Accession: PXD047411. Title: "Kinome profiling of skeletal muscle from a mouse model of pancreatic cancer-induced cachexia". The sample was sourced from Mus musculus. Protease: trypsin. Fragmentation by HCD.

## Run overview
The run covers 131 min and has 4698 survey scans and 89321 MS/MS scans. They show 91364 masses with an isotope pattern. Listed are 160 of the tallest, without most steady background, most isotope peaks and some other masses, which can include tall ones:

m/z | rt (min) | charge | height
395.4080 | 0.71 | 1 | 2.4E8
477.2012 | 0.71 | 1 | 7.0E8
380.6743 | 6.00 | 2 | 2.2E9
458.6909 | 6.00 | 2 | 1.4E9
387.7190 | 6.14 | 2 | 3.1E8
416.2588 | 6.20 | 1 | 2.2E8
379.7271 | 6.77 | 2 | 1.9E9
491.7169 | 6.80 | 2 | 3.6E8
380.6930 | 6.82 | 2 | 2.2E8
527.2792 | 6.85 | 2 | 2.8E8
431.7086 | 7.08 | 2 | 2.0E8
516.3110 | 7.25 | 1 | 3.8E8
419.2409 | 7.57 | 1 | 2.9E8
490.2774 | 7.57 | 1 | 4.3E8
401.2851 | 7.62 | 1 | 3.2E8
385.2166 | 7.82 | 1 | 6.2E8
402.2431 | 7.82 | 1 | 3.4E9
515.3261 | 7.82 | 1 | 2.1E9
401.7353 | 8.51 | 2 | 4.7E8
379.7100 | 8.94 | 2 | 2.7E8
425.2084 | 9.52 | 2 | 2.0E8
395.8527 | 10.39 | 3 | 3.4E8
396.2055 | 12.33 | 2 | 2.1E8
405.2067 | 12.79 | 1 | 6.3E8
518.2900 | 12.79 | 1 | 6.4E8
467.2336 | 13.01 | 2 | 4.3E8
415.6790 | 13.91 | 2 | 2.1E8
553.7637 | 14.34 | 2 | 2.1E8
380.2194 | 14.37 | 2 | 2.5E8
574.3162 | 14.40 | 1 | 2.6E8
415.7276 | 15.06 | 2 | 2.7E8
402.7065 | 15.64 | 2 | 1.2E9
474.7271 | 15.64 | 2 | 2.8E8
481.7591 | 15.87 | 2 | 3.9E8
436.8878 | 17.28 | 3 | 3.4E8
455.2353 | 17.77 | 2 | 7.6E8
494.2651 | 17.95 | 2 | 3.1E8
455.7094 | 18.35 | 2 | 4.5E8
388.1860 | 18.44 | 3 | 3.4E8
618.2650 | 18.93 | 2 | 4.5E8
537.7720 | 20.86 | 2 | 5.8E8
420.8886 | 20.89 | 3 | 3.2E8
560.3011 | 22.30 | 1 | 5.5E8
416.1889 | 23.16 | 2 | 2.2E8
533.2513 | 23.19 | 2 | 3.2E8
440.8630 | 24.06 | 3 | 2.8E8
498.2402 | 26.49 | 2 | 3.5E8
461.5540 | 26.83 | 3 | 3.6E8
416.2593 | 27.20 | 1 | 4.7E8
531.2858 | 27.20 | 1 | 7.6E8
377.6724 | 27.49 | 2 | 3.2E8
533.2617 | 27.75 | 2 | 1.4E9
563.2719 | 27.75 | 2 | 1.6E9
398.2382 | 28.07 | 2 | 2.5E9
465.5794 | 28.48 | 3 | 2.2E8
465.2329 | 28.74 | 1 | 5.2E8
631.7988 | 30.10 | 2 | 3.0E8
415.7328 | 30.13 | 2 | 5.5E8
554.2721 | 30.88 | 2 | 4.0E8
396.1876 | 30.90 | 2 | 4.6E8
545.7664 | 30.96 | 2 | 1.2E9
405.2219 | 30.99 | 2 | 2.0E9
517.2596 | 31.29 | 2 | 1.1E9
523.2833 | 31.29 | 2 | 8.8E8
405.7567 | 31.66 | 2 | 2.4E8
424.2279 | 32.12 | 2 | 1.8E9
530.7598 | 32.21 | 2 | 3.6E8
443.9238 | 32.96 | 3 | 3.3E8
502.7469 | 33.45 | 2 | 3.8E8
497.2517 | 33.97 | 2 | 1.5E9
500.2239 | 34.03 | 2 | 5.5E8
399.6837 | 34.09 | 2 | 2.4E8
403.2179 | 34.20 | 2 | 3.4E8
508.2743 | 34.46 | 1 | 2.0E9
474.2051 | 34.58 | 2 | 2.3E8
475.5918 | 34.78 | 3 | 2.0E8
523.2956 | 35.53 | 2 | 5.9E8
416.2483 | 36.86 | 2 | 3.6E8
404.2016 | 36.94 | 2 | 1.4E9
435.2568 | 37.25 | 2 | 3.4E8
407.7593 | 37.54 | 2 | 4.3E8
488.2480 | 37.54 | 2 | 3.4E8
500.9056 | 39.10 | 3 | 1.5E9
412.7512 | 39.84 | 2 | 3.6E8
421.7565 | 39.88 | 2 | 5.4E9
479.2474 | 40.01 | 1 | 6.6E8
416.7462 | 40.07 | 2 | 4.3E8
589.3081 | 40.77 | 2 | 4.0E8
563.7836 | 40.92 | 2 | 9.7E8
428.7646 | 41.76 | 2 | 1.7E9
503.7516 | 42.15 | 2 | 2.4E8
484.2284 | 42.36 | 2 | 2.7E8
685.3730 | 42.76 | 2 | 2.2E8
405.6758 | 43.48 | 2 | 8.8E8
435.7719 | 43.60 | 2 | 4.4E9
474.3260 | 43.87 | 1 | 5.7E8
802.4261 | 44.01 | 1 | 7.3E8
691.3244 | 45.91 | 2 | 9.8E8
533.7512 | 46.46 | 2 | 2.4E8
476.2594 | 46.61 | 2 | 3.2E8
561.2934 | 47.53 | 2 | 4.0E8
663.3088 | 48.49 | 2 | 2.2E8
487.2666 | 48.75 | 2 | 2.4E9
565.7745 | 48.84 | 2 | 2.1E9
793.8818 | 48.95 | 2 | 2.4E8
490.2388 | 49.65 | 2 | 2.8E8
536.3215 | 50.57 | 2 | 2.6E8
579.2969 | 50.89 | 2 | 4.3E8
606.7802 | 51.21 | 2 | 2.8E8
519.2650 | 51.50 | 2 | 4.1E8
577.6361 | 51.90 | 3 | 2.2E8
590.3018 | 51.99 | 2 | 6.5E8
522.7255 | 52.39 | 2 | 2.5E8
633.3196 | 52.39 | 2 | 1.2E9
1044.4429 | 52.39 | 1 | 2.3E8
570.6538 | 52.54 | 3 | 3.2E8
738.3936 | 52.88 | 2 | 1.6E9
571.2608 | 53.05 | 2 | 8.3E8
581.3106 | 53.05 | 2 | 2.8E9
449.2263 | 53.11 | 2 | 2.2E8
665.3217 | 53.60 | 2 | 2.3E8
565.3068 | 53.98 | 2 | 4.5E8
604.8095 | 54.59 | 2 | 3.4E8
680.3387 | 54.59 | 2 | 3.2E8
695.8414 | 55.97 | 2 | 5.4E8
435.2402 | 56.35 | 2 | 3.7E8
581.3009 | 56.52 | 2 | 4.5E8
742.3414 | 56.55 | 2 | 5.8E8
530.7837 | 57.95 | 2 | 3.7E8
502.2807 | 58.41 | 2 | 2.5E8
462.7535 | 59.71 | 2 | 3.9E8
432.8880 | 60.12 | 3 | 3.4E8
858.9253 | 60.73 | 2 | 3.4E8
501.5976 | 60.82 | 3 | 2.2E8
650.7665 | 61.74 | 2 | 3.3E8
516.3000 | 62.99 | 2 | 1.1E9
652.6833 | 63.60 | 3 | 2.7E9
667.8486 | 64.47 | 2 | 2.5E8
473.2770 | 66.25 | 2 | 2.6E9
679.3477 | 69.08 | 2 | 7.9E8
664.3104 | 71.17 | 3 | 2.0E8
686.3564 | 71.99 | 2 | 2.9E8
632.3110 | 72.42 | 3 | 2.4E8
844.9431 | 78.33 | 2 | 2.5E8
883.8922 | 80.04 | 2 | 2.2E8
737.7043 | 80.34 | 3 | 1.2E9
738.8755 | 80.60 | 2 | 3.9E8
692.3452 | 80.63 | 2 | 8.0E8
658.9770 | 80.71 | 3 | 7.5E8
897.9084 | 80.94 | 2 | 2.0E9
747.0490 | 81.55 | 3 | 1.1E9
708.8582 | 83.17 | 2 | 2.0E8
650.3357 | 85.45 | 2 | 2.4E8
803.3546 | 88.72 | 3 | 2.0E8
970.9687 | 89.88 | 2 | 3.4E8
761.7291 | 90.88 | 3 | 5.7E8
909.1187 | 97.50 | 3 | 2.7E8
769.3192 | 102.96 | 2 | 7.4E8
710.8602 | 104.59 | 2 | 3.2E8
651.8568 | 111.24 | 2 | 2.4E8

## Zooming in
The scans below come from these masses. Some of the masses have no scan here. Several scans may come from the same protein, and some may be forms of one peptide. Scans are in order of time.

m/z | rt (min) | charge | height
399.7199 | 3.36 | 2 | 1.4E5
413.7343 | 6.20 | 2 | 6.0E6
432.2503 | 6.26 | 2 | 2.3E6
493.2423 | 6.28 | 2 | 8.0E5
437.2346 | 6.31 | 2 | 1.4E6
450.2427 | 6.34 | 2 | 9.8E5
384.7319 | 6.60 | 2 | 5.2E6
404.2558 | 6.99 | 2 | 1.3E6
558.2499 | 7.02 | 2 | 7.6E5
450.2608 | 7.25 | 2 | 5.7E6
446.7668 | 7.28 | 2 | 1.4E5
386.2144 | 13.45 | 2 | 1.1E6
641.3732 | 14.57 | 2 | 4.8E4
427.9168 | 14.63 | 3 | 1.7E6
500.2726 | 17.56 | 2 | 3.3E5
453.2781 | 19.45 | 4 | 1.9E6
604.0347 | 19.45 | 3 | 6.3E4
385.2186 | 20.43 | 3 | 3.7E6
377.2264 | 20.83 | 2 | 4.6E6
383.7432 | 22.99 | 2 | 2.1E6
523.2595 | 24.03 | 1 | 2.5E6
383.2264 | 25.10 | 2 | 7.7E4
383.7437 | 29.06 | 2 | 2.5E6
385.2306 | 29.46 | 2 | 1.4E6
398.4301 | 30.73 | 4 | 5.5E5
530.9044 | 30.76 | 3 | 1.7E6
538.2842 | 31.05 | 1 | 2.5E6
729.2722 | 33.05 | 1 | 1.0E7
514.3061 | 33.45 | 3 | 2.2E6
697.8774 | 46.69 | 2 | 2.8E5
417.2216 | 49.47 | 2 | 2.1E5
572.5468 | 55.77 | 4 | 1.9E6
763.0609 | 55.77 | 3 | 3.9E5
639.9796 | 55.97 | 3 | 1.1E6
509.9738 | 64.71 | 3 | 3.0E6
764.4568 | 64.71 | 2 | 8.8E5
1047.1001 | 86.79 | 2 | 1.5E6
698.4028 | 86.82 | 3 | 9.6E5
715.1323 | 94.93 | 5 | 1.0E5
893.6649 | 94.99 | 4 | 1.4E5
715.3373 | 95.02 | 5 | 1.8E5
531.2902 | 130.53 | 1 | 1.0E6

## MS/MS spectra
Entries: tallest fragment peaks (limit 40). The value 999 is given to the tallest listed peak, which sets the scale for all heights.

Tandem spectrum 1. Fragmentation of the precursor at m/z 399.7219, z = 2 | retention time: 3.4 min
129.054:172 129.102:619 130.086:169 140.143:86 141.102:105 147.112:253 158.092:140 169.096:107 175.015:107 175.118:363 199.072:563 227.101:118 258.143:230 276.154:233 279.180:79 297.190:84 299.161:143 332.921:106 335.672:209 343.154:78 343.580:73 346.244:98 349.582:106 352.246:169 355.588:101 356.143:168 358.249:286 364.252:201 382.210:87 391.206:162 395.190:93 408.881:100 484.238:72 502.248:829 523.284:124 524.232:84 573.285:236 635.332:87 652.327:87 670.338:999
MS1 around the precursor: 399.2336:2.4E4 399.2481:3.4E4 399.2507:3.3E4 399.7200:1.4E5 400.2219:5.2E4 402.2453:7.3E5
Matched peaks: y1-H2O+ = 129.102, y1-NH3+ = 130.086, PA-CO internal = 141.102, y1+ = 147.112, PA internal = 169.096, PE internal = 227.101, y2-H2O+ = 258.143, y2+ = 276.154, b3-H2O+ = 279.180, b3+ = 297.190, y6++ = 335.672, PEE internal = 356.143, parent-NH3++ = 391.206, PAPE internal = 395.190, y4-H2O+ = 484.238, y4+ = 502.248, b5+ = 523.284, PAPEE internal = 524.232, y5+ = 573.285, b6+ = 652.327, y6+ = 670.338
Best hit: KPAPEEK (prob. 0.99)
From: Titin (Ttn, A2ASS6)

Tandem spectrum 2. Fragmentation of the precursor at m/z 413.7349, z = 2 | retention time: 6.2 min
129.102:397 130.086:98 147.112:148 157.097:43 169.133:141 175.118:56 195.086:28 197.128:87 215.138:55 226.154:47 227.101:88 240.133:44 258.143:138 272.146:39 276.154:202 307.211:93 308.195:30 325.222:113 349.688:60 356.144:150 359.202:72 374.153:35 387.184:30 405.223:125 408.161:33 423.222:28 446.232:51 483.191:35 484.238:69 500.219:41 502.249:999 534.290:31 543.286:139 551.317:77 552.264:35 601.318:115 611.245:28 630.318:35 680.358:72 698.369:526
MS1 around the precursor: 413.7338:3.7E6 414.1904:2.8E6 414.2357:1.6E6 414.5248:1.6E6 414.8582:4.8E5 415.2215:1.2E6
Matched peaks: y1-H2O+ = 129.102, y1-NH3+ = 130.086, y1+ = 147.112, PV-CO internal = 169.133, PV internal = 197.128, b2+ = 226.154, PE internal = 227.101, y2-H2O+ = 258.143, y2+ = 276.154, b3-H2O+ = 307.211, b3-NH3+ = 308.195, b3+ = 325.222, y6++ = 349.688, PEE internal = 356.144, y3-H2O+ = 387.184, parent-NH3++ = 405.223, PVPE internal = 423.222, y4-H2O+ = 484.238, y4+ = 502.249, b5-NH3+ = 534.290, b5+ = 551.317, PVPEE internal = 552.264, y5+ = 601.318, b6+ = 680.358, y6+ = 698.369
Best hit: KPVPEEK (prob. 0.99)
From: Titin (Ttn, A2ASS6)

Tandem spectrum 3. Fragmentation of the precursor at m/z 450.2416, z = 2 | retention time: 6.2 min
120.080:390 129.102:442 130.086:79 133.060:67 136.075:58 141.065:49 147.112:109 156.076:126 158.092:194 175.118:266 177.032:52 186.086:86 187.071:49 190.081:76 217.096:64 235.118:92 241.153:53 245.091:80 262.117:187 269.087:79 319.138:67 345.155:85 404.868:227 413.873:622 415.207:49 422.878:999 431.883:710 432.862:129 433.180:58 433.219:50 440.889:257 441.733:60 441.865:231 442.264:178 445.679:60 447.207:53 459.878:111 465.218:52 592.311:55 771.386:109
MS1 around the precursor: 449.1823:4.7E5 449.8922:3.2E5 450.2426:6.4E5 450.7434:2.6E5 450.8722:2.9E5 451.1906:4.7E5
Matched peaks: y1-H2O+ = 129.102, y1-NH3+ = 130.086, y1+ = 147.112, parent-NH3++ = 441.733, y4+ = 442.264, y7+ = 771.386
Best hit: KEEAPPTK (prob. 0.90)
From: Titin (Ttn, A2ASS6)

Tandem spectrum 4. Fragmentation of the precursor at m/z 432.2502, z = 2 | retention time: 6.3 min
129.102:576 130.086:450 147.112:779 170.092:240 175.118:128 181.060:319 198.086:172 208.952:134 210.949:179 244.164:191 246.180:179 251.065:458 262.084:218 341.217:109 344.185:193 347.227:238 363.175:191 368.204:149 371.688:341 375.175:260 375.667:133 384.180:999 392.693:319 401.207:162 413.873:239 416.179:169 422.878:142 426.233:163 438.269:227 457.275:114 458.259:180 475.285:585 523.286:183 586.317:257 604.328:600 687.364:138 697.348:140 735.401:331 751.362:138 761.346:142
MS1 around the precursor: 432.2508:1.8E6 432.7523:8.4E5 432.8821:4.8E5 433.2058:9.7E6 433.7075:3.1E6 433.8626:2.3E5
Matched peaks: y1-H2O+ = 129.102, y1-NH3+ = 130.086, y1+ = 147.112, y2+ = 244.164, y3+ = 341.217, y7++ = 368.204, b4+ = 426.233, y4+ = 438.269, b5+ = 523.286, y7+ = 735.401
Best hit: KPEAPPPK (prob. 0.99)
From: Titin (Ttn, A2ASS6)
Apparently also in the isolation window: NM(+15.99)EQTVK (2+), giving y2+ = 246.180, b2+ = 262.084, y3+ = 347.227, y4+ = 475.285, y5+ = 604.328, y6+ = 751.362

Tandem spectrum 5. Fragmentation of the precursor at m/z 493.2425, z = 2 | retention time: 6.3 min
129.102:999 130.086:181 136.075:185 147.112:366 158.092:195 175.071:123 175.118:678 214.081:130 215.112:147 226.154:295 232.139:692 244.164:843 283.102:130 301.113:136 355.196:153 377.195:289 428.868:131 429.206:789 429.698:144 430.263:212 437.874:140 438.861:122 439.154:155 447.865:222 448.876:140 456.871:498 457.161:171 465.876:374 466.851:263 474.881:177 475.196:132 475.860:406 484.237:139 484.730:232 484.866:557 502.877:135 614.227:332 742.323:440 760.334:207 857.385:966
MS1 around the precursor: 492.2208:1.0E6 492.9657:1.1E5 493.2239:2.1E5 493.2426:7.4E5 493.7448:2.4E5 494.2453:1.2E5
Matched peaks: y1-H2O+ = 129.102, y1-NH3+ = 130.086, y1+ = 147.112, b2+ = 226.154, y2+ = 244.164, b3+ = 355.196, b4+ = 484.237, parent-NH3++ = 484.730, PEEEE internal = 614.227, b6+ = 742.323, y6+ = 760.334, y7+ = 857.385
Best hit: KPEEEEPK (prob. 0.99)
From: Titin (Ttn, A2ASS6)

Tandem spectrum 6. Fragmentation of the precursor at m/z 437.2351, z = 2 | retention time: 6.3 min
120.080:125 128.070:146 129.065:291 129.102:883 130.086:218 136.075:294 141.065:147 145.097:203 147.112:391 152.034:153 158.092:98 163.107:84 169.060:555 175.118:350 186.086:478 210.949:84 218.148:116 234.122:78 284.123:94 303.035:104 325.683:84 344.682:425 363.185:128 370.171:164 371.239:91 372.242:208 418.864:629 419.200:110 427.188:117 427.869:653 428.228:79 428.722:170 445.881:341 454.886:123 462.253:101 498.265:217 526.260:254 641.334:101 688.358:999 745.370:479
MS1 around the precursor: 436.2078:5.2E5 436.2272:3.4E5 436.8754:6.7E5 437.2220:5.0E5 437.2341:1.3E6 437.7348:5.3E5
Matched peaks: y1-H2O+ = 129.102, y1-NH3+ = 130.086, y1+ = 147.112, GPE internal = 284.123, y6++ = 344.682, y3+ = 363.185, parent-H2O++ = 428.228, parent-NH3++ = 428.722, y4+ = 462.253, y7+ = 745.370
Best hit: KGPEVSEK (prob. 0.99)
From: Titin (Ttn, A2ASS6)

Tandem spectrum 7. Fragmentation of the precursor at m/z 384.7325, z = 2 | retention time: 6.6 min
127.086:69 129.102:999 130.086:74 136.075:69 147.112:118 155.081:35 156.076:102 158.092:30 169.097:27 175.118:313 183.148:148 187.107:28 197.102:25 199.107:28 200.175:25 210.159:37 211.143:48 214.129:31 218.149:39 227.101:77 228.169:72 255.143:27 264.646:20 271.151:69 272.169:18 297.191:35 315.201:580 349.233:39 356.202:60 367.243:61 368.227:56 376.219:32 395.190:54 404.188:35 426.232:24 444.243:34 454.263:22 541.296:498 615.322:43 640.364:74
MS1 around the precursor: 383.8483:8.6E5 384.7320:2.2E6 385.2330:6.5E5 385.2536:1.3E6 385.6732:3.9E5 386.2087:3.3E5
Matched peaks: y1-H2O+ = 129.102, y1-NH3+ = 130.086, y1+ = 147.112, PA internal = 169.097, PE-CO internal = 199.107, a2+ = 200.175, b2-H2O+ = 210.159, b2-NH3+ = 211.143, y2+ = 218.149, PE internal = 227.101, b2+ = 228.169, y5++ = 271.151, y3-H2O+ = 297.191, y3+ = 315.201, parent-NH3++ = 376.219, PEPA internal = 395.190, y4-H2O+ = 426.232, y4+ = 444.243, b4+ = 454.263, y5+ = 541.296, y6+ = 640.364
Best hit: KVPEPAK (prob. 0.99)
From: Titin (Ttn, A2ASS6)

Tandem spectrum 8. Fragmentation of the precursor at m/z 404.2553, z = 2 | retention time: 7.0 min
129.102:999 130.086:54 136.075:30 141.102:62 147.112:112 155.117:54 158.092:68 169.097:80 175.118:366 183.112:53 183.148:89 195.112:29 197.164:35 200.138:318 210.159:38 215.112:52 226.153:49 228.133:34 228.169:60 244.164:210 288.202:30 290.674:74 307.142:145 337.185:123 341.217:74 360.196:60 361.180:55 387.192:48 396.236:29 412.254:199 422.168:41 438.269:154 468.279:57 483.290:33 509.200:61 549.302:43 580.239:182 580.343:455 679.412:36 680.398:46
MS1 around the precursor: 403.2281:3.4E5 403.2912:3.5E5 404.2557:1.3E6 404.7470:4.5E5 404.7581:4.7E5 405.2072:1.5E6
Matched peaks: y1-H2O+ = 129.102, y1-NH3+ = 130.086, y1+ = 147.112, b2-H2O+ = 210.159, y2-H2O+ = 226.153, b2+ = 228.169, y2+ = 244.164, y6++ = 290.674, PAPA internal = 337.185, y4+ = 412.254, y5+ = 483.290, y6+ = 580.343, y7+ = 679.412
Best hit: KVPAPAPK (prob. 0.99)
From: Titin (Ttn, A2ASS6)

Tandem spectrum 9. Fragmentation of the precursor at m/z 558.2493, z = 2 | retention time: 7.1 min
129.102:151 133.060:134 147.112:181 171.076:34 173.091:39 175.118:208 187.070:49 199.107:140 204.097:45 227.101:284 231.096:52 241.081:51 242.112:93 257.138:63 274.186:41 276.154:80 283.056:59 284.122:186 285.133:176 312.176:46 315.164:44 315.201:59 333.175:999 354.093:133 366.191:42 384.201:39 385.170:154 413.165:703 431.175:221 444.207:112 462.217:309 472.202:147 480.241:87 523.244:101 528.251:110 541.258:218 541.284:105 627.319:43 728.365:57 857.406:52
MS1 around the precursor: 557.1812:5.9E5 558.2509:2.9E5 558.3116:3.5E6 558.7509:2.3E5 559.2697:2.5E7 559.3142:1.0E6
Matched peaks: y1+ = 175.118, a2+ = 231.096, b2-H2O+ = 241.081, y2+ = 312.176, y4+ = 528.251, y5+ = 627.319, y6+ = 728.365, y7+ = 857.406
Best hit: EEETVSEHR (prob. 0.90)
From: Titin (Ttn, A2ASS6)

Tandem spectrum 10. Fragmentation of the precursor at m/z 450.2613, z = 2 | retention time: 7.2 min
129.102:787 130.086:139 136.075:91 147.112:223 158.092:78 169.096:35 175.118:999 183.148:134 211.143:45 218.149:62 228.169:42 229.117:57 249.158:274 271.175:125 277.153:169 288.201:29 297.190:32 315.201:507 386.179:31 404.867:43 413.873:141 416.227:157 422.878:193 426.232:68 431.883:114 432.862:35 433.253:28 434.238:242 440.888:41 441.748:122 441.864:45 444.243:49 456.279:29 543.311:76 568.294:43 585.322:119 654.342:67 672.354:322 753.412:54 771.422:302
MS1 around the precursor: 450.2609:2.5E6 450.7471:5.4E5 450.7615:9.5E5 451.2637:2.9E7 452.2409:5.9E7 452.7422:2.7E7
Matched peaks: y1-H2O+ = 129.102, y1-NH3+ = 130.086, y1+ = 147.112, b2-NH3+ = 211.143, y2+ = 218.149, b2+ = 228.169, y3-H2O+ = 297.190, y3+ = 315.201, y4-H2O+ = 426.232, parent-NH3++ = 441.748, y4+ = 444.243, b4+ = 456.279, y5+ = 543.311, b5-NH3+ = 568.294, b5+ = 585.322, y6-H2O+ = 654.342, y6+ = 672.354, b7+ = 753.412, y7+ = 771.422
Best hit: KVEVEPAK (prob. 0.99)
From: Titin (Ttn, A2ASS6)

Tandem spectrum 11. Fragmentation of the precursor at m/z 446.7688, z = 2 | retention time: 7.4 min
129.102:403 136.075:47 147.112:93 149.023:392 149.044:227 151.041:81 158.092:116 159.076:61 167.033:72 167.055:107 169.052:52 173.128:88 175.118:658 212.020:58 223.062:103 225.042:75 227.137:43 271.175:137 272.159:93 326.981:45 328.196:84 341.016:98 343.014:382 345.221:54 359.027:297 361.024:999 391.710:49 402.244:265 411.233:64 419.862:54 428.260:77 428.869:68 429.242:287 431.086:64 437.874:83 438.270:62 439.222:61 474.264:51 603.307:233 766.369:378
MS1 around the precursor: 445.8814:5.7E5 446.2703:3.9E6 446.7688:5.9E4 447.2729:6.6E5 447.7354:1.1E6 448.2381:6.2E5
Matched peaks: y1-H2O+ = 129.102, y1+ = 147.112, y2-NH3+ = 227.137, y4+ = 438.270
Best hit: KPEVPPPK at M+1 (prob. 0.35)
From: Titin (Ttn, A2ASS6), if the peptide is right

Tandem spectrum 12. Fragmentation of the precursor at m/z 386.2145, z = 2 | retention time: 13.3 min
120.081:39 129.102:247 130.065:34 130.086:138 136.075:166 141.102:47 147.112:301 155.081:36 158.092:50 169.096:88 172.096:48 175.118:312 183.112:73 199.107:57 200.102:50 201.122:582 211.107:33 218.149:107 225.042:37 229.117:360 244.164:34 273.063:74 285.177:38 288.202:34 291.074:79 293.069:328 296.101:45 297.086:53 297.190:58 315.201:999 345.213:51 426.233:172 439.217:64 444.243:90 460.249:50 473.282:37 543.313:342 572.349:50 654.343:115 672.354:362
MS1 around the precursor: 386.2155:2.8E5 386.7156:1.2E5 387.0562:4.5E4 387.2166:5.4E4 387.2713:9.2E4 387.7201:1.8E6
Relative to scan 10, this peptide measures about 128.09 Da lighter. Shared peaks include that scan's y1+, y2+, y3+, y4+, y5+ and y6+.
Matched peaks: y1-H2O+ = 129.102, y1-NH3+ = 130.086, PA-CO internal = 141.102, y1+ = 147.112, PA internal = 169.096, a2+ = 201.122, b2-H2O+ = 211.107, y2+ = 218.149, b2+ = 229.117, y3-H2O+ = 297.190, y3+ = 315.201, y4-H2O+ = 426.233, b4-H2O+ = 439.217, y4+ = 444.243, y5+ = 543.313, y6-H2O+ = 654.343, y6+ = 672.354
Best hit: VEVEPAK (prob. 0.99)
From: Titin (Ttn, A2ASS6)

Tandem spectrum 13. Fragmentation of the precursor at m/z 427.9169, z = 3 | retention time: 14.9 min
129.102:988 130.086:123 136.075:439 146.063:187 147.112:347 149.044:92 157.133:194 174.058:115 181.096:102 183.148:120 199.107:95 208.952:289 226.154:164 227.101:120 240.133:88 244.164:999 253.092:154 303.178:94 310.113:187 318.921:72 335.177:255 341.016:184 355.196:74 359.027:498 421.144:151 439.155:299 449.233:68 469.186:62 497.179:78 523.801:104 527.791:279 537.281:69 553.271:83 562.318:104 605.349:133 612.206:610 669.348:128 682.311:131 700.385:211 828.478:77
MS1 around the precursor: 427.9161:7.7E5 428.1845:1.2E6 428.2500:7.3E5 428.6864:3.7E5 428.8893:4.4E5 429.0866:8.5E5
Matched peaks: y1-H2O+ = 129.102, y1-NH3+ = 130.086, y1+ = 147.112, y9++ = 527.791, y6+ = 700.385, y7+ = 828.478
Best hit: KVPEKPEVVEK (prob. 0.90)
From: Titin (Ttn, A2ASS6)

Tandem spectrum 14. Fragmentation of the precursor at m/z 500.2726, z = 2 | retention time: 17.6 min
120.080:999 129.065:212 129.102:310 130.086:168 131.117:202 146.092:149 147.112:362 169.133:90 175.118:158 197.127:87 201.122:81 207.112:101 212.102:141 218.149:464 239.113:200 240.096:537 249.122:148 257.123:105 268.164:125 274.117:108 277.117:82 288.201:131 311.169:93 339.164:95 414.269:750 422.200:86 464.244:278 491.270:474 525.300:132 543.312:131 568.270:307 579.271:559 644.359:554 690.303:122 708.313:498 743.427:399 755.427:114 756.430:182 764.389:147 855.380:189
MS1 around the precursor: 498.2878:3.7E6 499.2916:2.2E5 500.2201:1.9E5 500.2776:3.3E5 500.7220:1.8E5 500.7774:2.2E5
Matched peaks: y1-H2O+ = 129.102, y1-NH3+ = 130.086, y1+ = 147.112, PV-CO internal = 169.133, PV internal = 197.127, y2-NH3+ = 201.122, y2+ = 218.149, b2-H2O+ = 239.113, b2-NH3+ = 240.096, b2+ = 257.123, PVA internal = 268.164, b3-NH3+ = 339.164, y4+ = 414.269, parent-H2O++ = 491.270, y5-H2O+ = 525.300, y5+ = 543.312, b5-H2O+ = 568.270, y6+ = 644.359, y7+ = 743.427, b7-H2O+ = 764.389
Best hit: QQVTEPVAK (prob. 0.99)
From: Titin (Ttn, A2ASS6)
Apparently also in the isolation window: GSFEDSTTR (2+), giving y1+ = 175.118, y4+ = 464.244, y5+ = 579.271, y6+ = 708.313, y7+ = 855.380

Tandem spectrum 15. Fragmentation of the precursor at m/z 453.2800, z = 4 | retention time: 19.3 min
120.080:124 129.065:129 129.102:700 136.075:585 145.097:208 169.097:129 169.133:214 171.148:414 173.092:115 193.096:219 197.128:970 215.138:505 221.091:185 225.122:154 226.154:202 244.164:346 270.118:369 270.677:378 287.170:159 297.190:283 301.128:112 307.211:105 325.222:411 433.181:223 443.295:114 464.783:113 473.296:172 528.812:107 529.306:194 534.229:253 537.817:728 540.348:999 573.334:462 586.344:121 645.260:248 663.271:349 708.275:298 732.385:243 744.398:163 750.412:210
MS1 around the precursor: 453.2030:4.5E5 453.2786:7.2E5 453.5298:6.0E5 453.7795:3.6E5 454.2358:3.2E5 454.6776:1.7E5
Matched peaks: y1-H2O+ = 129.102, b2+ = 226.154, y2+ = 244.164, y5++ = 270.677, KPA internal = 297.190, b3-H2O+ = 307.211, b3+ = 325.222, y4+ = 443.295, b9-NH3++ = 464.783, b9++ = 473.296, b10-H2O++ = 528.812, b10-NH3++ = 529.306, b10++ = 537.817, y5+ = 540.348, b11++ = 586.344
Best hit: KPVPVKPAQEPVPAKPK (prob. 0.99)
From: Titin (Ttn, A2ASS6)

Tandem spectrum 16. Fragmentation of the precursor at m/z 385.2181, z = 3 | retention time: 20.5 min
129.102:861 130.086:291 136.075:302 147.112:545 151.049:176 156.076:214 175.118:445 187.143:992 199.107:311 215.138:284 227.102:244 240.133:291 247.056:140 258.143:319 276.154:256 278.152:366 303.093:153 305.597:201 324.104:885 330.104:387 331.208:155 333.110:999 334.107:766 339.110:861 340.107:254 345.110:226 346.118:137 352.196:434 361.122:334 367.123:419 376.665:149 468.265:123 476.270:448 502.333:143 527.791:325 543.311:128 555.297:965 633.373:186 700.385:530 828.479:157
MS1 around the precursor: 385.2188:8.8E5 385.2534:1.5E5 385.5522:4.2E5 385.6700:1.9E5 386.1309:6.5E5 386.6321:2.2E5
Relative to scan 13, this peptide measures about 128.10 Da lighter. Recurring here: that scan's y1+, y6+, y7+ and y9++.
Matched peaks: y1-H2O+ = 129.102, y1-NH3+ = 130.086, y1+ = 147.112, y2-H2O+ = 258.143, y2+ = 276.154, y9+++ = 352.196, y9++ = 527.791, y6+ = 700.385, y7+ = 828.479
Best hit: VPEKPEVVEK (prob. 0.99)
From: Titin (Ttn, A2ASS6)

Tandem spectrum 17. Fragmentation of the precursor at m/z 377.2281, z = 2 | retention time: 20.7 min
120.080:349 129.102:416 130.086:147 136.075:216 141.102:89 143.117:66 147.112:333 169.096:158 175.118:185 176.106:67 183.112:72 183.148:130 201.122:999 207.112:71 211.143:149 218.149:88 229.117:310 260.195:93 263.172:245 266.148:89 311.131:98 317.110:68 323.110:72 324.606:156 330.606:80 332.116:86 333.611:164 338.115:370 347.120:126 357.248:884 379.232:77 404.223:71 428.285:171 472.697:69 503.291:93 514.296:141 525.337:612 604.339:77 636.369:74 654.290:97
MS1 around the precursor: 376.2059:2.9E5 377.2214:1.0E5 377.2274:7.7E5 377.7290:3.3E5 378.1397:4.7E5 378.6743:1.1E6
Matched peaks: y1-H2O+ = 129.102, y1-NH3+ = 130.086, PA-CO internal = 141.102, y1+ = 147.112, PA internal = 169.096, PL-CO internal = 183.148, a2+ = 201.122, PL internal = 211.143, b2+ = 229.117, y2+ = 260.195, y5++ = 263.172, PAP internal = 266.148, y3+ = 357.248, PAPL internal = 379.232, y4+ = 428.285, y5+ = 525.337, y6-H2O+ = 636.369
Best hit: VEPAPLK (prob. 0.99)
From: Titin (Ttn, A2ASS6)

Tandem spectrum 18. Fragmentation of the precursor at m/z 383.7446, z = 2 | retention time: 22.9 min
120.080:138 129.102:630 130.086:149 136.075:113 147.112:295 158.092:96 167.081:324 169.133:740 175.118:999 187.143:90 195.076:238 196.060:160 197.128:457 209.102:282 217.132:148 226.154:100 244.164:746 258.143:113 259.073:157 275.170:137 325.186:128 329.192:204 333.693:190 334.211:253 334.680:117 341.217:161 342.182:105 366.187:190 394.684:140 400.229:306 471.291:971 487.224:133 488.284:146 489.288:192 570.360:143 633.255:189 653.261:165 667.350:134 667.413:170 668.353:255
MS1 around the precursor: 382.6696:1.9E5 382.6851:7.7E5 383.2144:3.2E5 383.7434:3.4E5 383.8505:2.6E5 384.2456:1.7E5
Matched peaks: y1-H2O+ = 129.102, y1-NH3+ = 130.086, y1+ = 147.112, a2+ = 169.133, b2+ = 197.128, y2-NH3+ = 258.143, y2+ = 275.170, PVQ internal = 325.186, y6++ = 334.211, y4+ = 471.291, y5+ = 570.360, y6+ = 667.413
Best hit: VPVPVQK (prob. 0.99)
From: Titin (Ttn, A2ASS6)

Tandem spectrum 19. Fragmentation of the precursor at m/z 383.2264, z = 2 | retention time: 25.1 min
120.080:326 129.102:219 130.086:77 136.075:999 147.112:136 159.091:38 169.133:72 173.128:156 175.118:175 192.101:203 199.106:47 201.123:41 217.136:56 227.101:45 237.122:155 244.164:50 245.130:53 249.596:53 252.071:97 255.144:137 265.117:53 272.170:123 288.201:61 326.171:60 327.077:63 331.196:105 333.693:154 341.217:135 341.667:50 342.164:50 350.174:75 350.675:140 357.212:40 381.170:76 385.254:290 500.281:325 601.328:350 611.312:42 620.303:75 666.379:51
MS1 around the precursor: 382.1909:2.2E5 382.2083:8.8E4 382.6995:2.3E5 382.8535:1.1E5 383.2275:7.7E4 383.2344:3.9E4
Matched peaks: y1-H2O+ = 129.102, y1-NH3+ = 130.086, y1+ = 147.112, a2+ = 169.133, y2+ = 244.164, b3+ = 326.171, y6++ = 333.693, y3+ = 341.217, b6-H2O+ = 601.328, y6+ = 666.379
Best hit: VPEVPPK (prob. 0.99)
From: Titin (Ttn, A2ASS6)

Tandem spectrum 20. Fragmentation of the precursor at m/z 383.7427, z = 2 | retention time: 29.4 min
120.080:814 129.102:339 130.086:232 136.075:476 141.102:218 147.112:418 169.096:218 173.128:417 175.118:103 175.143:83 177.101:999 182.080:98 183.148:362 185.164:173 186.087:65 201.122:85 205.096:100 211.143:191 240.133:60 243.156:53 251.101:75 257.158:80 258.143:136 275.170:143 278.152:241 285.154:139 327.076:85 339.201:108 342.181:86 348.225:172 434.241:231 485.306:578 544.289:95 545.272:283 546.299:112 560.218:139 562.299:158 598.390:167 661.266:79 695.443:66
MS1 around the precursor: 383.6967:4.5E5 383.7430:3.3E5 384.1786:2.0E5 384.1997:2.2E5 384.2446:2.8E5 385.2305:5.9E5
Matched peaks: y1-H2O+ = 129.102, y1-NH3+ = 130.086, a2+ = 141.102, y1+ = 147.112, b2+ = 169.096, y4++ = 243.156, y2-H2O+ = 257.158, y2-NH3+ = 258.143, y2+ = 275.170, PIQ internal = 339.201, y6++ = 348.225, y4+ = 485.306, y5+ = 598.390, y6+ = 695.443
Best hit: APLPIQK (prob. 0.99)
From: Titin (Ttn, A2ASS6)

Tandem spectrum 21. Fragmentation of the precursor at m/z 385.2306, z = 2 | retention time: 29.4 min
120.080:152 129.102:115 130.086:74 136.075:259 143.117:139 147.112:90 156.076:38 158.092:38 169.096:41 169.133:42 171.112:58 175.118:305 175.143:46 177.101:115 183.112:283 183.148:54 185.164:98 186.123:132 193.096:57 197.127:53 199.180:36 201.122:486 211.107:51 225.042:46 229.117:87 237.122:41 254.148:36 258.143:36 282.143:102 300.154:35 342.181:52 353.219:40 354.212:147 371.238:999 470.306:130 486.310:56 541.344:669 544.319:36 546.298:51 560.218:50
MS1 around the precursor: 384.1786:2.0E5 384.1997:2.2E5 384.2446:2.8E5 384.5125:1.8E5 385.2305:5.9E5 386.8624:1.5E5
Matched peaks: VA-CO internal = 143.117, y1-NH3+ = 158.092, VP-CO internal = 169.133, VA internal = 171.112, y1+ = 175.118, VP internal = 197.127, a2+ = 201.122, b2-H2O+ = 211.107, b2+ = 229.117, b3-H2O+ = 282.143, b3+ = 300.154, y3-NH3+ = 354.212, y3+ = 371.238, y4+ = 470.306, y5+ = 541.344
Best hit: EVAVPVR (prob. 0.99)
From: Titin (Ttn, A2ASS6)

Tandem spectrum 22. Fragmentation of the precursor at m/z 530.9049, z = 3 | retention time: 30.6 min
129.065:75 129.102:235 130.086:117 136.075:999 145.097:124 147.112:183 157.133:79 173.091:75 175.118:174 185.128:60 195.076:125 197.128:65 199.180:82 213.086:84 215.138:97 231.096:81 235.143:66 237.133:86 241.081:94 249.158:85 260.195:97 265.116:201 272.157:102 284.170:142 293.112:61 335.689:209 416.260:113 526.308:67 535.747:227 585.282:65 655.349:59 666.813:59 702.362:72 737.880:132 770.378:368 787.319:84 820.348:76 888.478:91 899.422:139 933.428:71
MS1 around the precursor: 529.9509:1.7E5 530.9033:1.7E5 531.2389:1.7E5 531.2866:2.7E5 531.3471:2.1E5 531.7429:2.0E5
Matched peaks: y1-H2O+ = 129.102, y1-NH3+ = 130.086, immonium Y = 136.075, y1+ = 147.112, a2+ = 231.096, b2-H2O+ = 241.081, y2+ = 284.170, y8++ = 535.747, y9++ = 585.282, y10++ = 666.813, b6+ = 787.319, y7+ = 933.428
Best hit: EEYVHEEEYVHK (prob. 0.99)
From: Titin (Ttn, A2ASS6)

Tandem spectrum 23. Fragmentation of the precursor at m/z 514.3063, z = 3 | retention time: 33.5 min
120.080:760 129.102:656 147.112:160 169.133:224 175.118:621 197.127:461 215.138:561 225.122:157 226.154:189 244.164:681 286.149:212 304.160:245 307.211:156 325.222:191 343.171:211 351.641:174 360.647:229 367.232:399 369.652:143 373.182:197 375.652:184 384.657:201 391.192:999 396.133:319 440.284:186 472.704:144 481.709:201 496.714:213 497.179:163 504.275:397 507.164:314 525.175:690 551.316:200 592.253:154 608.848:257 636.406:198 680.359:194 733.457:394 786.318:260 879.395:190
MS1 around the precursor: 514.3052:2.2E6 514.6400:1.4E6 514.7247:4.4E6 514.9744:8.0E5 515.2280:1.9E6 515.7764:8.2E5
Relative to scan 2, this peptide measures about 714.44 Da heavier. Shared peaks include that scan's b2+, b3+, b5+, b6+ and y1+.
Matched peaks: y1-H2O+ = 129.102, y1+ = 147.112, b2+ = 226.154, y2+ = 244.164, b3-H2O+ = 307.211, b3+ = 325.222, y7++ = 367.232, y4+ = 440.284, b5+ = 551.316, y11++ = 608.848, y6+ = 636.406, b6+ = 680.359, y7+ = 733.457
Best hit: KPVPEEKPPVPVPK (prob. 0.99)
From: Titin (Ttn, A2ASS6)

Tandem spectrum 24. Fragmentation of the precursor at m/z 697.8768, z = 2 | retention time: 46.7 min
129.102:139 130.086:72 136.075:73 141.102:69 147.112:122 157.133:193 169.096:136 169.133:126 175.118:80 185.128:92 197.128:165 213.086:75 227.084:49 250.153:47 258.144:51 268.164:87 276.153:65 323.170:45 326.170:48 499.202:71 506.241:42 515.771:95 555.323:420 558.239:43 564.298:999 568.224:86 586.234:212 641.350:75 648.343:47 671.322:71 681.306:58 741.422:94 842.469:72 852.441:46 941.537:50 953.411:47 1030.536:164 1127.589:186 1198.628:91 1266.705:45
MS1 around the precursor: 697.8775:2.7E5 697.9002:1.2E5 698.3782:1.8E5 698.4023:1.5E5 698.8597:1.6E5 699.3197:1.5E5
Matched peaks: y1-H2O+ = 129.102, y1-NH3+ = 130.086, PA-CO internal = 141.102, y1+ = 147.112, PA internal = 169.096, a2+ = 169.133, b2+ = 197.128, b3-H2O+ = 250.153, y2-H2O+ = 258.144, b3+ = 268.164, y2+ = 276.153, PPQ internal = 323.170, y4+ = 506.241, y9++ = 515.771, y10++ = 564.298, y12++ = 648.343, y9+ = 1030.536, y10+ = 1127.589, y11+ = 1198.628
Best hit: VPAPPQTVVTEEK (prob. 0.99)
From: Titin (Ttn, A2ASS6)
Apparently also in the isolation window: KPDIVTPNGLNVK (2+), giving y7+ = 741.422, y8+ = 842.469, y9+ = 941.537, y12+ = 1266.705

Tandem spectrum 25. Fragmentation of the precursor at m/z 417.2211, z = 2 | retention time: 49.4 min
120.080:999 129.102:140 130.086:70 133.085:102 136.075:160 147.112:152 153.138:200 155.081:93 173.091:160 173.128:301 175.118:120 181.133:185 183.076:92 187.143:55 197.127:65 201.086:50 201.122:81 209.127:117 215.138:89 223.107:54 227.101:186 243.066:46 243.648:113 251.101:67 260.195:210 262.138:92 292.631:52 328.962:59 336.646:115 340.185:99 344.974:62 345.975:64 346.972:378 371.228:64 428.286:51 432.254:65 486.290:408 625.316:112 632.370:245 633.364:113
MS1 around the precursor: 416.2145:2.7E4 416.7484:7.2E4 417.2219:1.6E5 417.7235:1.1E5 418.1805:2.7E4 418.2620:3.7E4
Matched peaks: immonium F = 120.080, y1-H2O+ = 129.102, y1-NH3+ = 130.086, y1+ = 147.112, a2+ = 173.091, b2-H2O+ = 183.076, b2+ = 201.086, PE internal = 227.101, y4++ = 243.648, y2+ = 260.195, PEL internal = 340.185, y3-H2O+ = 371.228, y4+ = 486.290, y5+ = 633.364
Best hit: EAFPELK (prob. 0.98)
From: Titin (Ttn, A2ASS6)

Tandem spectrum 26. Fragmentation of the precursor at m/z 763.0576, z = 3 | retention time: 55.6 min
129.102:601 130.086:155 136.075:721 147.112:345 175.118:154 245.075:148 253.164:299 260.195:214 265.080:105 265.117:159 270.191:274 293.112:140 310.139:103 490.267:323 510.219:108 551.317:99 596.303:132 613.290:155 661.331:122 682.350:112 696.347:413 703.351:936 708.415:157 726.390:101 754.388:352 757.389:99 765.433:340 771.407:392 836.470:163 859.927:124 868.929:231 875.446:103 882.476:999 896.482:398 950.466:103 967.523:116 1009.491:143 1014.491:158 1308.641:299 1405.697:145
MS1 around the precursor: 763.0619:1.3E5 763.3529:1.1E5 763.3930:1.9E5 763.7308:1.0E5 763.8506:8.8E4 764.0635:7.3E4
Matched peaks: y1-H2O+ = 129.102, y1-NH3+ = 130.086, immonium Y = 136.075, y1+ = 147.112, b3-H2O++ = 175.118, DE internal = 245.075, b2-NH3+ = 253.164, y2+ = 260.195, TY internal = 265.117, b2+ = 270.191, PPD internal = 310.139, b10++ = 490.267, PPDEA internal = 510.219, y4+ = 551.317, b12++ = 596.303, b14++ = 696.347, y12++ = 703.351, a8+ = 726.390, b8+ = 754.388, parent-NH3+++ = 757.389, b17-H2O++ = 859.927, b17++ = 868.929, b9+ = 882.476, y7+ = 896.482, b18++ = 950.466, y8+ = 967.523, y19++ = 1009.491, b19++ = 1014.491, y11+ = 1308.641, y12+ = 1405.697
Best hit: LRPGSGGEKPPDEAPFTYQLK (prob. 0.99)
From: Titin (Ttn, A2ASS6)

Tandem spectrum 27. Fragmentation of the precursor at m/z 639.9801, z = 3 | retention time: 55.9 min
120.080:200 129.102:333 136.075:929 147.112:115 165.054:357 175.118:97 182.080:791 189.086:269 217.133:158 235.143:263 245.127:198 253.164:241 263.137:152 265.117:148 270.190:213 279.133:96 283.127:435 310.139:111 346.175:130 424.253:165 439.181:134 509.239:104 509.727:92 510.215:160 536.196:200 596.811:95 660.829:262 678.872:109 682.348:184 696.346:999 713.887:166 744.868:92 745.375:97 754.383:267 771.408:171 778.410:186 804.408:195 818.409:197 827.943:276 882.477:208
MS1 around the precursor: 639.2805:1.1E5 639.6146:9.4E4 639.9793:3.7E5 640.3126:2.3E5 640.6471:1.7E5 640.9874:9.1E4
Compared with scan 26, the neutral mass is about 369.23 Da lighter. The peaks in common include that scan's b2+, b8+, b9+ and b14++. Shifted by that mass: scan 26's y4+ to 182.080 (y1+ here).
Matched peaks: immonium F = 120.080, immonium Y = 136.075, b3-H2O++ = 175.118, y1+ = 182.080, PF-CO internal = 217.133, PF internal = 245.127, b2-NH3+ = 253.164, y2-H2O+ = 265.117, b2+ = 270.190, y2+ = 283.127, PPD internal = 310.139, PFT internal = 346.175, PPDE internal = 439.181, y4-H2O+ = 509.239, PPDEA internal = 510.215, b13++ = 660.829, b14++ = 696.346, b15++ = 744.868, b15++ isotope = 745.375, b8+ = 754.383, b16++ = 818.409, b9+ = 882.477
Best hit: LRPGSGGEKPPDEAPFTY (prob. 0.90)
From: Titin (Ttn, A2ASS6)

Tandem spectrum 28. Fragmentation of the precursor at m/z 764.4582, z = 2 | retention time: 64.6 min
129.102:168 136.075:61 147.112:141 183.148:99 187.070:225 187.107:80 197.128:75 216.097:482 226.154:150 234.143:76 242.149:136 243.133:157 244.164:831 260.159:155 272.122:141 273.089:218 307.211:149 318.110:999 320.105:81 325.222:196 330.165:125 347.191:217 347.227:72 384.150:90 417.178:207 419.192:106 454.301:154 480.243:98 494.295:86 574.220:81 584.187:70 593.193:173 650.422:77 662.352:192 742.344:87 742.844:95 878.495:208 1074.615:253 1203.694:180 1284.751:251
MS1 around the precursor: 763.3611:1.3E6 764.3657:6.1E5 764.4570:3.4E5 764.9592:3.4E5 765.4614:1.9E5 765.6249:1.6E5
Matched peaks: y1-H2O+ = 129.102, y1+ = 147.112, b2+ = 226.154, y2+ = 244.164, b3-H2O+ = 307.211, b3+ = 325.222, y4+ = 454.301, y6+ = 650.422, b6-H2O+ = 662.352, b8+ = 878.495, b10+ = 1074.615, y11+ = 1203.694, b12+ = 1284.751
Best hit: KPVPEEVVPVPIPK (prob. 0.90)
From: Titin (Ttn, A2ASS6)

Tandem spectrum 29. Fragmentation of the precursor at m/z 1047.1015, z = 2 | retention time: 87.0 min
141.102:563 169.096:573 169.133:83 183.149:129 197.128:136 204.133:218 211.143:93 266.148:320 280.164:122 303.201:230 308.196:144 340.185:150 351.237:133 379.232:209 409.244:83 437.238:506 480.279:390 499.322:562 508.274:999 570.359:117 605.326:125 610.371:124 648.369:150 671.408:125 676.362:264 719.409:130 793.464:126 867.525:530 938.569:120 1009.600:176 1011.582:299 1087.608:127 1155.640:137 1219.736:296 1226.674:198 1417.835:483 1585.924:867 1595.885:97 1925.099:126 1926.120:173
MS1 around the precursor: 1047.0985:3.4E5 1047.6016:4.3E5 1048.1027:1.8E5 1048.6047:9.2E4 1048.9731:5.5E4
Matched peaks: a2+ = 141.102, b2+ = 169.096, PV-CO internal = 169.133, PI-CO internal = 183.149, PV internal = 197.128, y2+ = 204.133, PI internal = 211.143, b3+ = 266.148, y3+ = 303.201, PPI internal = 308.196, PIE internal = 340.185, a4+ = 351.237, b4+ = 379.232, PTPI internal = 409.244, PPIE internal = 437.238, a5+ = 480.279, y5+ = 499.322, b5+ = 508.274, y6+ = 570.359, b6+ = 605.326, y13++ = 610.371, a7+ = 648.369, y7+ = 671.408, b7+ = 676.362, y17++ = 793.464, y9+ = 867.525, y10+ = 938.569, y11+ = 1009.600, y21++ = 1011.582, b12+ = 1155.640, y13+ = 1219.736, b13+ = 1226.674, y15+ = 1417.835, y17+ = 1585.924, y20+ = 1925.099
Best hit: APPIEPAPTPIAAPVTAPVVGK (prob. 0.99)
From: Titin (Ttn, A2ASS6)

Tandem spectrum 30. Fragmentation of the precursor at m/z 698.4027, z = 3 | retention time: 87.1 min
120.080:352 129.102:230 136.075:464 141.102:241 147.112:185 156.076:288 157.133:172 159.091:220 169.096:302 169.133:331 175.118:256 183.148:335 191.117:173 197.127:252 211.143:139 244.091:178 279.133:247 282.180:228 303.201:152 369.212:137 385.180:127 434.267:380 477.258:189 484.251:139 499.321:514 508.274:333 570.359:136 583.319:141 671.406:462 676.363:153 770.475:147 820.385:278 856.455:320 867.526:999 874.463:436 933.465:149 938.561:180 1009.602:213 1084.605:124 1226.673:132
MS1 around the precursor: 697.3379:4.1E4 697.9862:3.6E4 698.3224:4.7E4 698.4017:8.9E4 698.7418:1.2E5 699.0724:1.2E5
Same neutral mass as scan 29, at another charge and at about the same time. The peaks in common include that scan's b13+, y3+, y5+, y6+, y7+, y9+, y10+ and y11+.
Matched peaks: y1-H2O+ = 129.102, a2+ = 141.102, y1+ = 147.112, b2+ = 169.096, PV-CO internal = 169.133, PI-CO internal = 183.148, PV internal = 197.127, PI internal = 211.143, PIA internal = 282.180, y3+ = 303.201, APVT internal = 369.212, y9++ = 434.267, y5+ = 499.321, b5+ = 508.274, y6+ = 570.359, y7+ = 671.406, b7+ = 676.363, y8+ = 770.475, b9-H2O+ = 856.455, y9+ = 867.526, b9+ = 874.463, y10+ = 938.561, y11+ = 1009.602, b11+ = 1084.605, b13+ = 1226.673
Best hit: APPIEPAPTPIAAPVTAPVVGK (prob. 0.99)
From: Titin (Ttn, A2ASS6)

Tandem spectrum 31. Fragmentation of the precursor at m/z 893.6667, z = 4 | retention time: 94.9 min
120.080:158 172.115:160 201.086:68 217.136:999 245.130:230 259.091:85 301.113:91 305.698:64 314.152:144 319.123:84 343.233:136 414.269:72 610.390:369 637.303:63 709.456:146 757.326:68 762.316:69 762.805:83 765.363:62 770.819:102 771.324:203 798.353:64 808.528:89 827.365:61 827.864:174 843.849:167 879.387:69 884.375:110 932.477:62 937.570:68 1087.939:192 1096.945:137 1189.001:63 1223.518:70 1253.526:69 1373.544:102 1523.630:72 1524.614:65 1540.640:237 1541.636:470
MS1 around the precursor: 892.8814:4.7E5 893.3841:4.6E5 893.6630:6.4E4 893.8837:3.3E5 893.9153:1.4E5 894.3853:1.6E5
Matched peaks: b2+ = 259.091, y6++ = 305.698, y3+ = 343.233, y4+ = 414.269, y6+ = 610.390, y7+ = 709.456, y8+ = 808.528, b13-H2O++ = 843.849, y9+ = 937.570, b17-H2O++ = 1087.939, b17++ = 1096.945, b19++ = 1189.001, b20++ = 1253.526
Best hit: EEYIHEEEEHLHEEEETIAEEEVVPVAPVK (prob. 0.90)
From: Titin (Ttn, A2ASS6)

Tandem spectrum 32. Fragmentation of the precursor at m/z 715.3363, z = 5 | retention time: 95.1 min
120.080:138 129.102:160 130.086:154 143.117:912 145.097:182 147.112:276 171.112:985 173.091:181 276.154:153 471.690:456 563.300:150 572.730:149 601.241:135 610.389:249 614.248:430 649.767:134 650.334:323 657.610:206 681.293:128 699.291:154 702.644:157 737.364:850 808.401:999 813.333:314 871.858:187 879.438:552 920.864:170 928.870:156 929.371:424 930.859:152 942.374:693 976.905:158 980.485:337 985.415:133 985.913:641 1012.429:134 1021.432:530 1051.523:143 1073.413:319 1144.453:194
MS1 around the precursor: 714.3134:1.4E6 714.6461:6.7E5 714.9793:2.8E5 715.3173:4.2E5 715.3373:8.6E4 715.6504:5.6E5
Matched peaks: y1-H2O+ = 129.102, y1-NH3+ = 130.086, y1+ = 147.112, y6+ = 610.389
Best hit: EEYIHEEEEHLHEEEETIAEEEVVPVAPVK at M+1 (prob. 0.45)
From: Titin (Ttn, A2ASS6), if the peptide is right

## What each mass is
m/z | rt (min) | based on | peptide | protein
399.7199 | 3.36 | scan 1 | KPAPEEK | Ttn
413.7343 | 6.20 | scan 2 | KPVPEEK | Ttn
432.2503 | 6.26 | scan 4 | KPEAPPPK | Ttn
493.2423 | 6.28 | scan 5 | KPEEEEPK | Ttn
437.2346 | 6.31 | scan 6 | KGPEVSEK | Ttn
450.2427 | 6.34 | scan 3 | KEEAPPTK | Ttn
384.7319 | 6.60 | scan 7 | KVPEPAK | Ttn
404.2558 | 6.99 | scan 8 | KVPAPAPK | Ttn
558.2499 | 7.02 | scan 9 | EEETVSEHR | Ttn
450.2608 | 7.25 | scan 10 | KVEVEPAK | Ttn
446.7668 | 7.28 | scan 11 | KPEVPPPK at M+1 (only a guess) | Ttn, if the peptide is right
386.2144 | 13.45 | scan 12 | VEVEPAK | Ttn
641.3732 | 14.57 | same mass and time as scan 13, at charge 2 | KVPEKPEVVEK | Ttn
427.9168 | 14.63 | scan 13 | KVPEKPEVVEK | Ttn
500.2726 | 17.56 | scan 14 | QQVTEPVAK | Ttn
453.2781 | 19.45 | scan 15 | KPVPVKPAQEPVPAKPK | Ttn
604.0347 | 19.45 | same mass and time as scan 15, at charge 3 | KPVPVKPAQEPVPAKPK | Ttn
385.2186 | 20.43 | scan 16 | VPEKPEVVEK | Ttn
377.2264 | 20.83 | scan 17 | VEPAPLK | Ttn
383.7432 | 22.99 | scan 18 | VPVPVQK | Ttn
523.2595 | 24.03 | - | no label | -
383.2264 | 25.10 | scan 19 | VPEVPPK | Ttn
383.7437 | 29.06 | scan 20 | APLPIQK | Ttn
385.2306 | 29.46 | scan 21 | EVAVPVR | Ttn
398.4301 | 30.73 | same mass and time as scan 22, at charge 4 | EEYVHEEEYVHK | Ttn
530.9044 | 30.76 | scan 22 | EEYVHEEEYVHK | Ttn
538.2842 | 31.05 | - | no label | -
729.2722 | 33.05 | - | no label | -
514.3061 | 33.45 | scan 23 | KPVPEEKPPVPVPK | Ttn
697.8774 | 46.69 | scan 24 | VPAPPQTVVTEEK | Ttn
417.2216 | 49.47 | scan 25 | EAFPELK | Ttn
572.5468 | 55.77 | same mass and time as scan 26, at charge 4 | LRPGSGGEKPPDEAPFTYQLK | Ttn
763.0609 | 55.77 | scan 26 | LRPGSGGEKPPDEAPFTYQLK | Ttn
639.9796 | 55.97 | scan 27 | LRPGSGGEKPPDEAPFTY | Ttn
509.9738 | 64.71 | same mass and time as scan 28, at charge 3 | KPVPEEVVPVPIPK | Ttn
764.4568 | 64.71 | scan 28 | KPVPEEVVPVPIPK | Ttn
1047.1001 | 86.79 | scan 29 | APPIEPAPTPIAAPVTAPVVGK | Ttn
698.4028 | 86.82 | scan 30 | APPIEPAPTPIAAPVTAPVVGK | Ttn
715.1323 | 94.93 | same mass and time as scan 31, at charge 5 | EEYIHEEEEHLHEEEETIAEEEVVPVAPVK | Ttn
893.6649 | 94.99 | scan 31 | EEYIHEEEEHLHEEEETIAEEEVVPVAPVK | Ttn
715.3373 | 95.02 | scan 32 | EEYIHEEEEHLHEEEETIAEEEVVPVAPVK at M+1 (only a guess) | Ttn, if the peptide is right
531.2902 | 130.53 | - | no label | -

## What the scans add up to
- Scans 1, 2, 3, 4, 5, 6, 7, 8, 9, 10, 12, 13, 14, 15, 16, 17, 18, 19, 20, 21, 22, 23, 24, 25, 26, 27, 28, 29, 30 and 31: 29 peptides of Titin (Ttn, A2ASS6). These scans cover residues 10180-10193, 10208-10214, 10237-10243, 10424-10431, 10467-10474, 10606-10614, 10665-10681, 10697-10703, 10734-10742, 10762-10768, 10800-10811, 10824-10853, 10914-10927, 11132-11139, 11239-11245, 11376-11383, 11510-11522, 11544-11550, 11871-11877, 12513-12520, 12698-12715, 12747-12754, 12790-12796, 12824-12845 and 12880-12900 of its 35213 residues. Scans 11 and 32 may belong here too.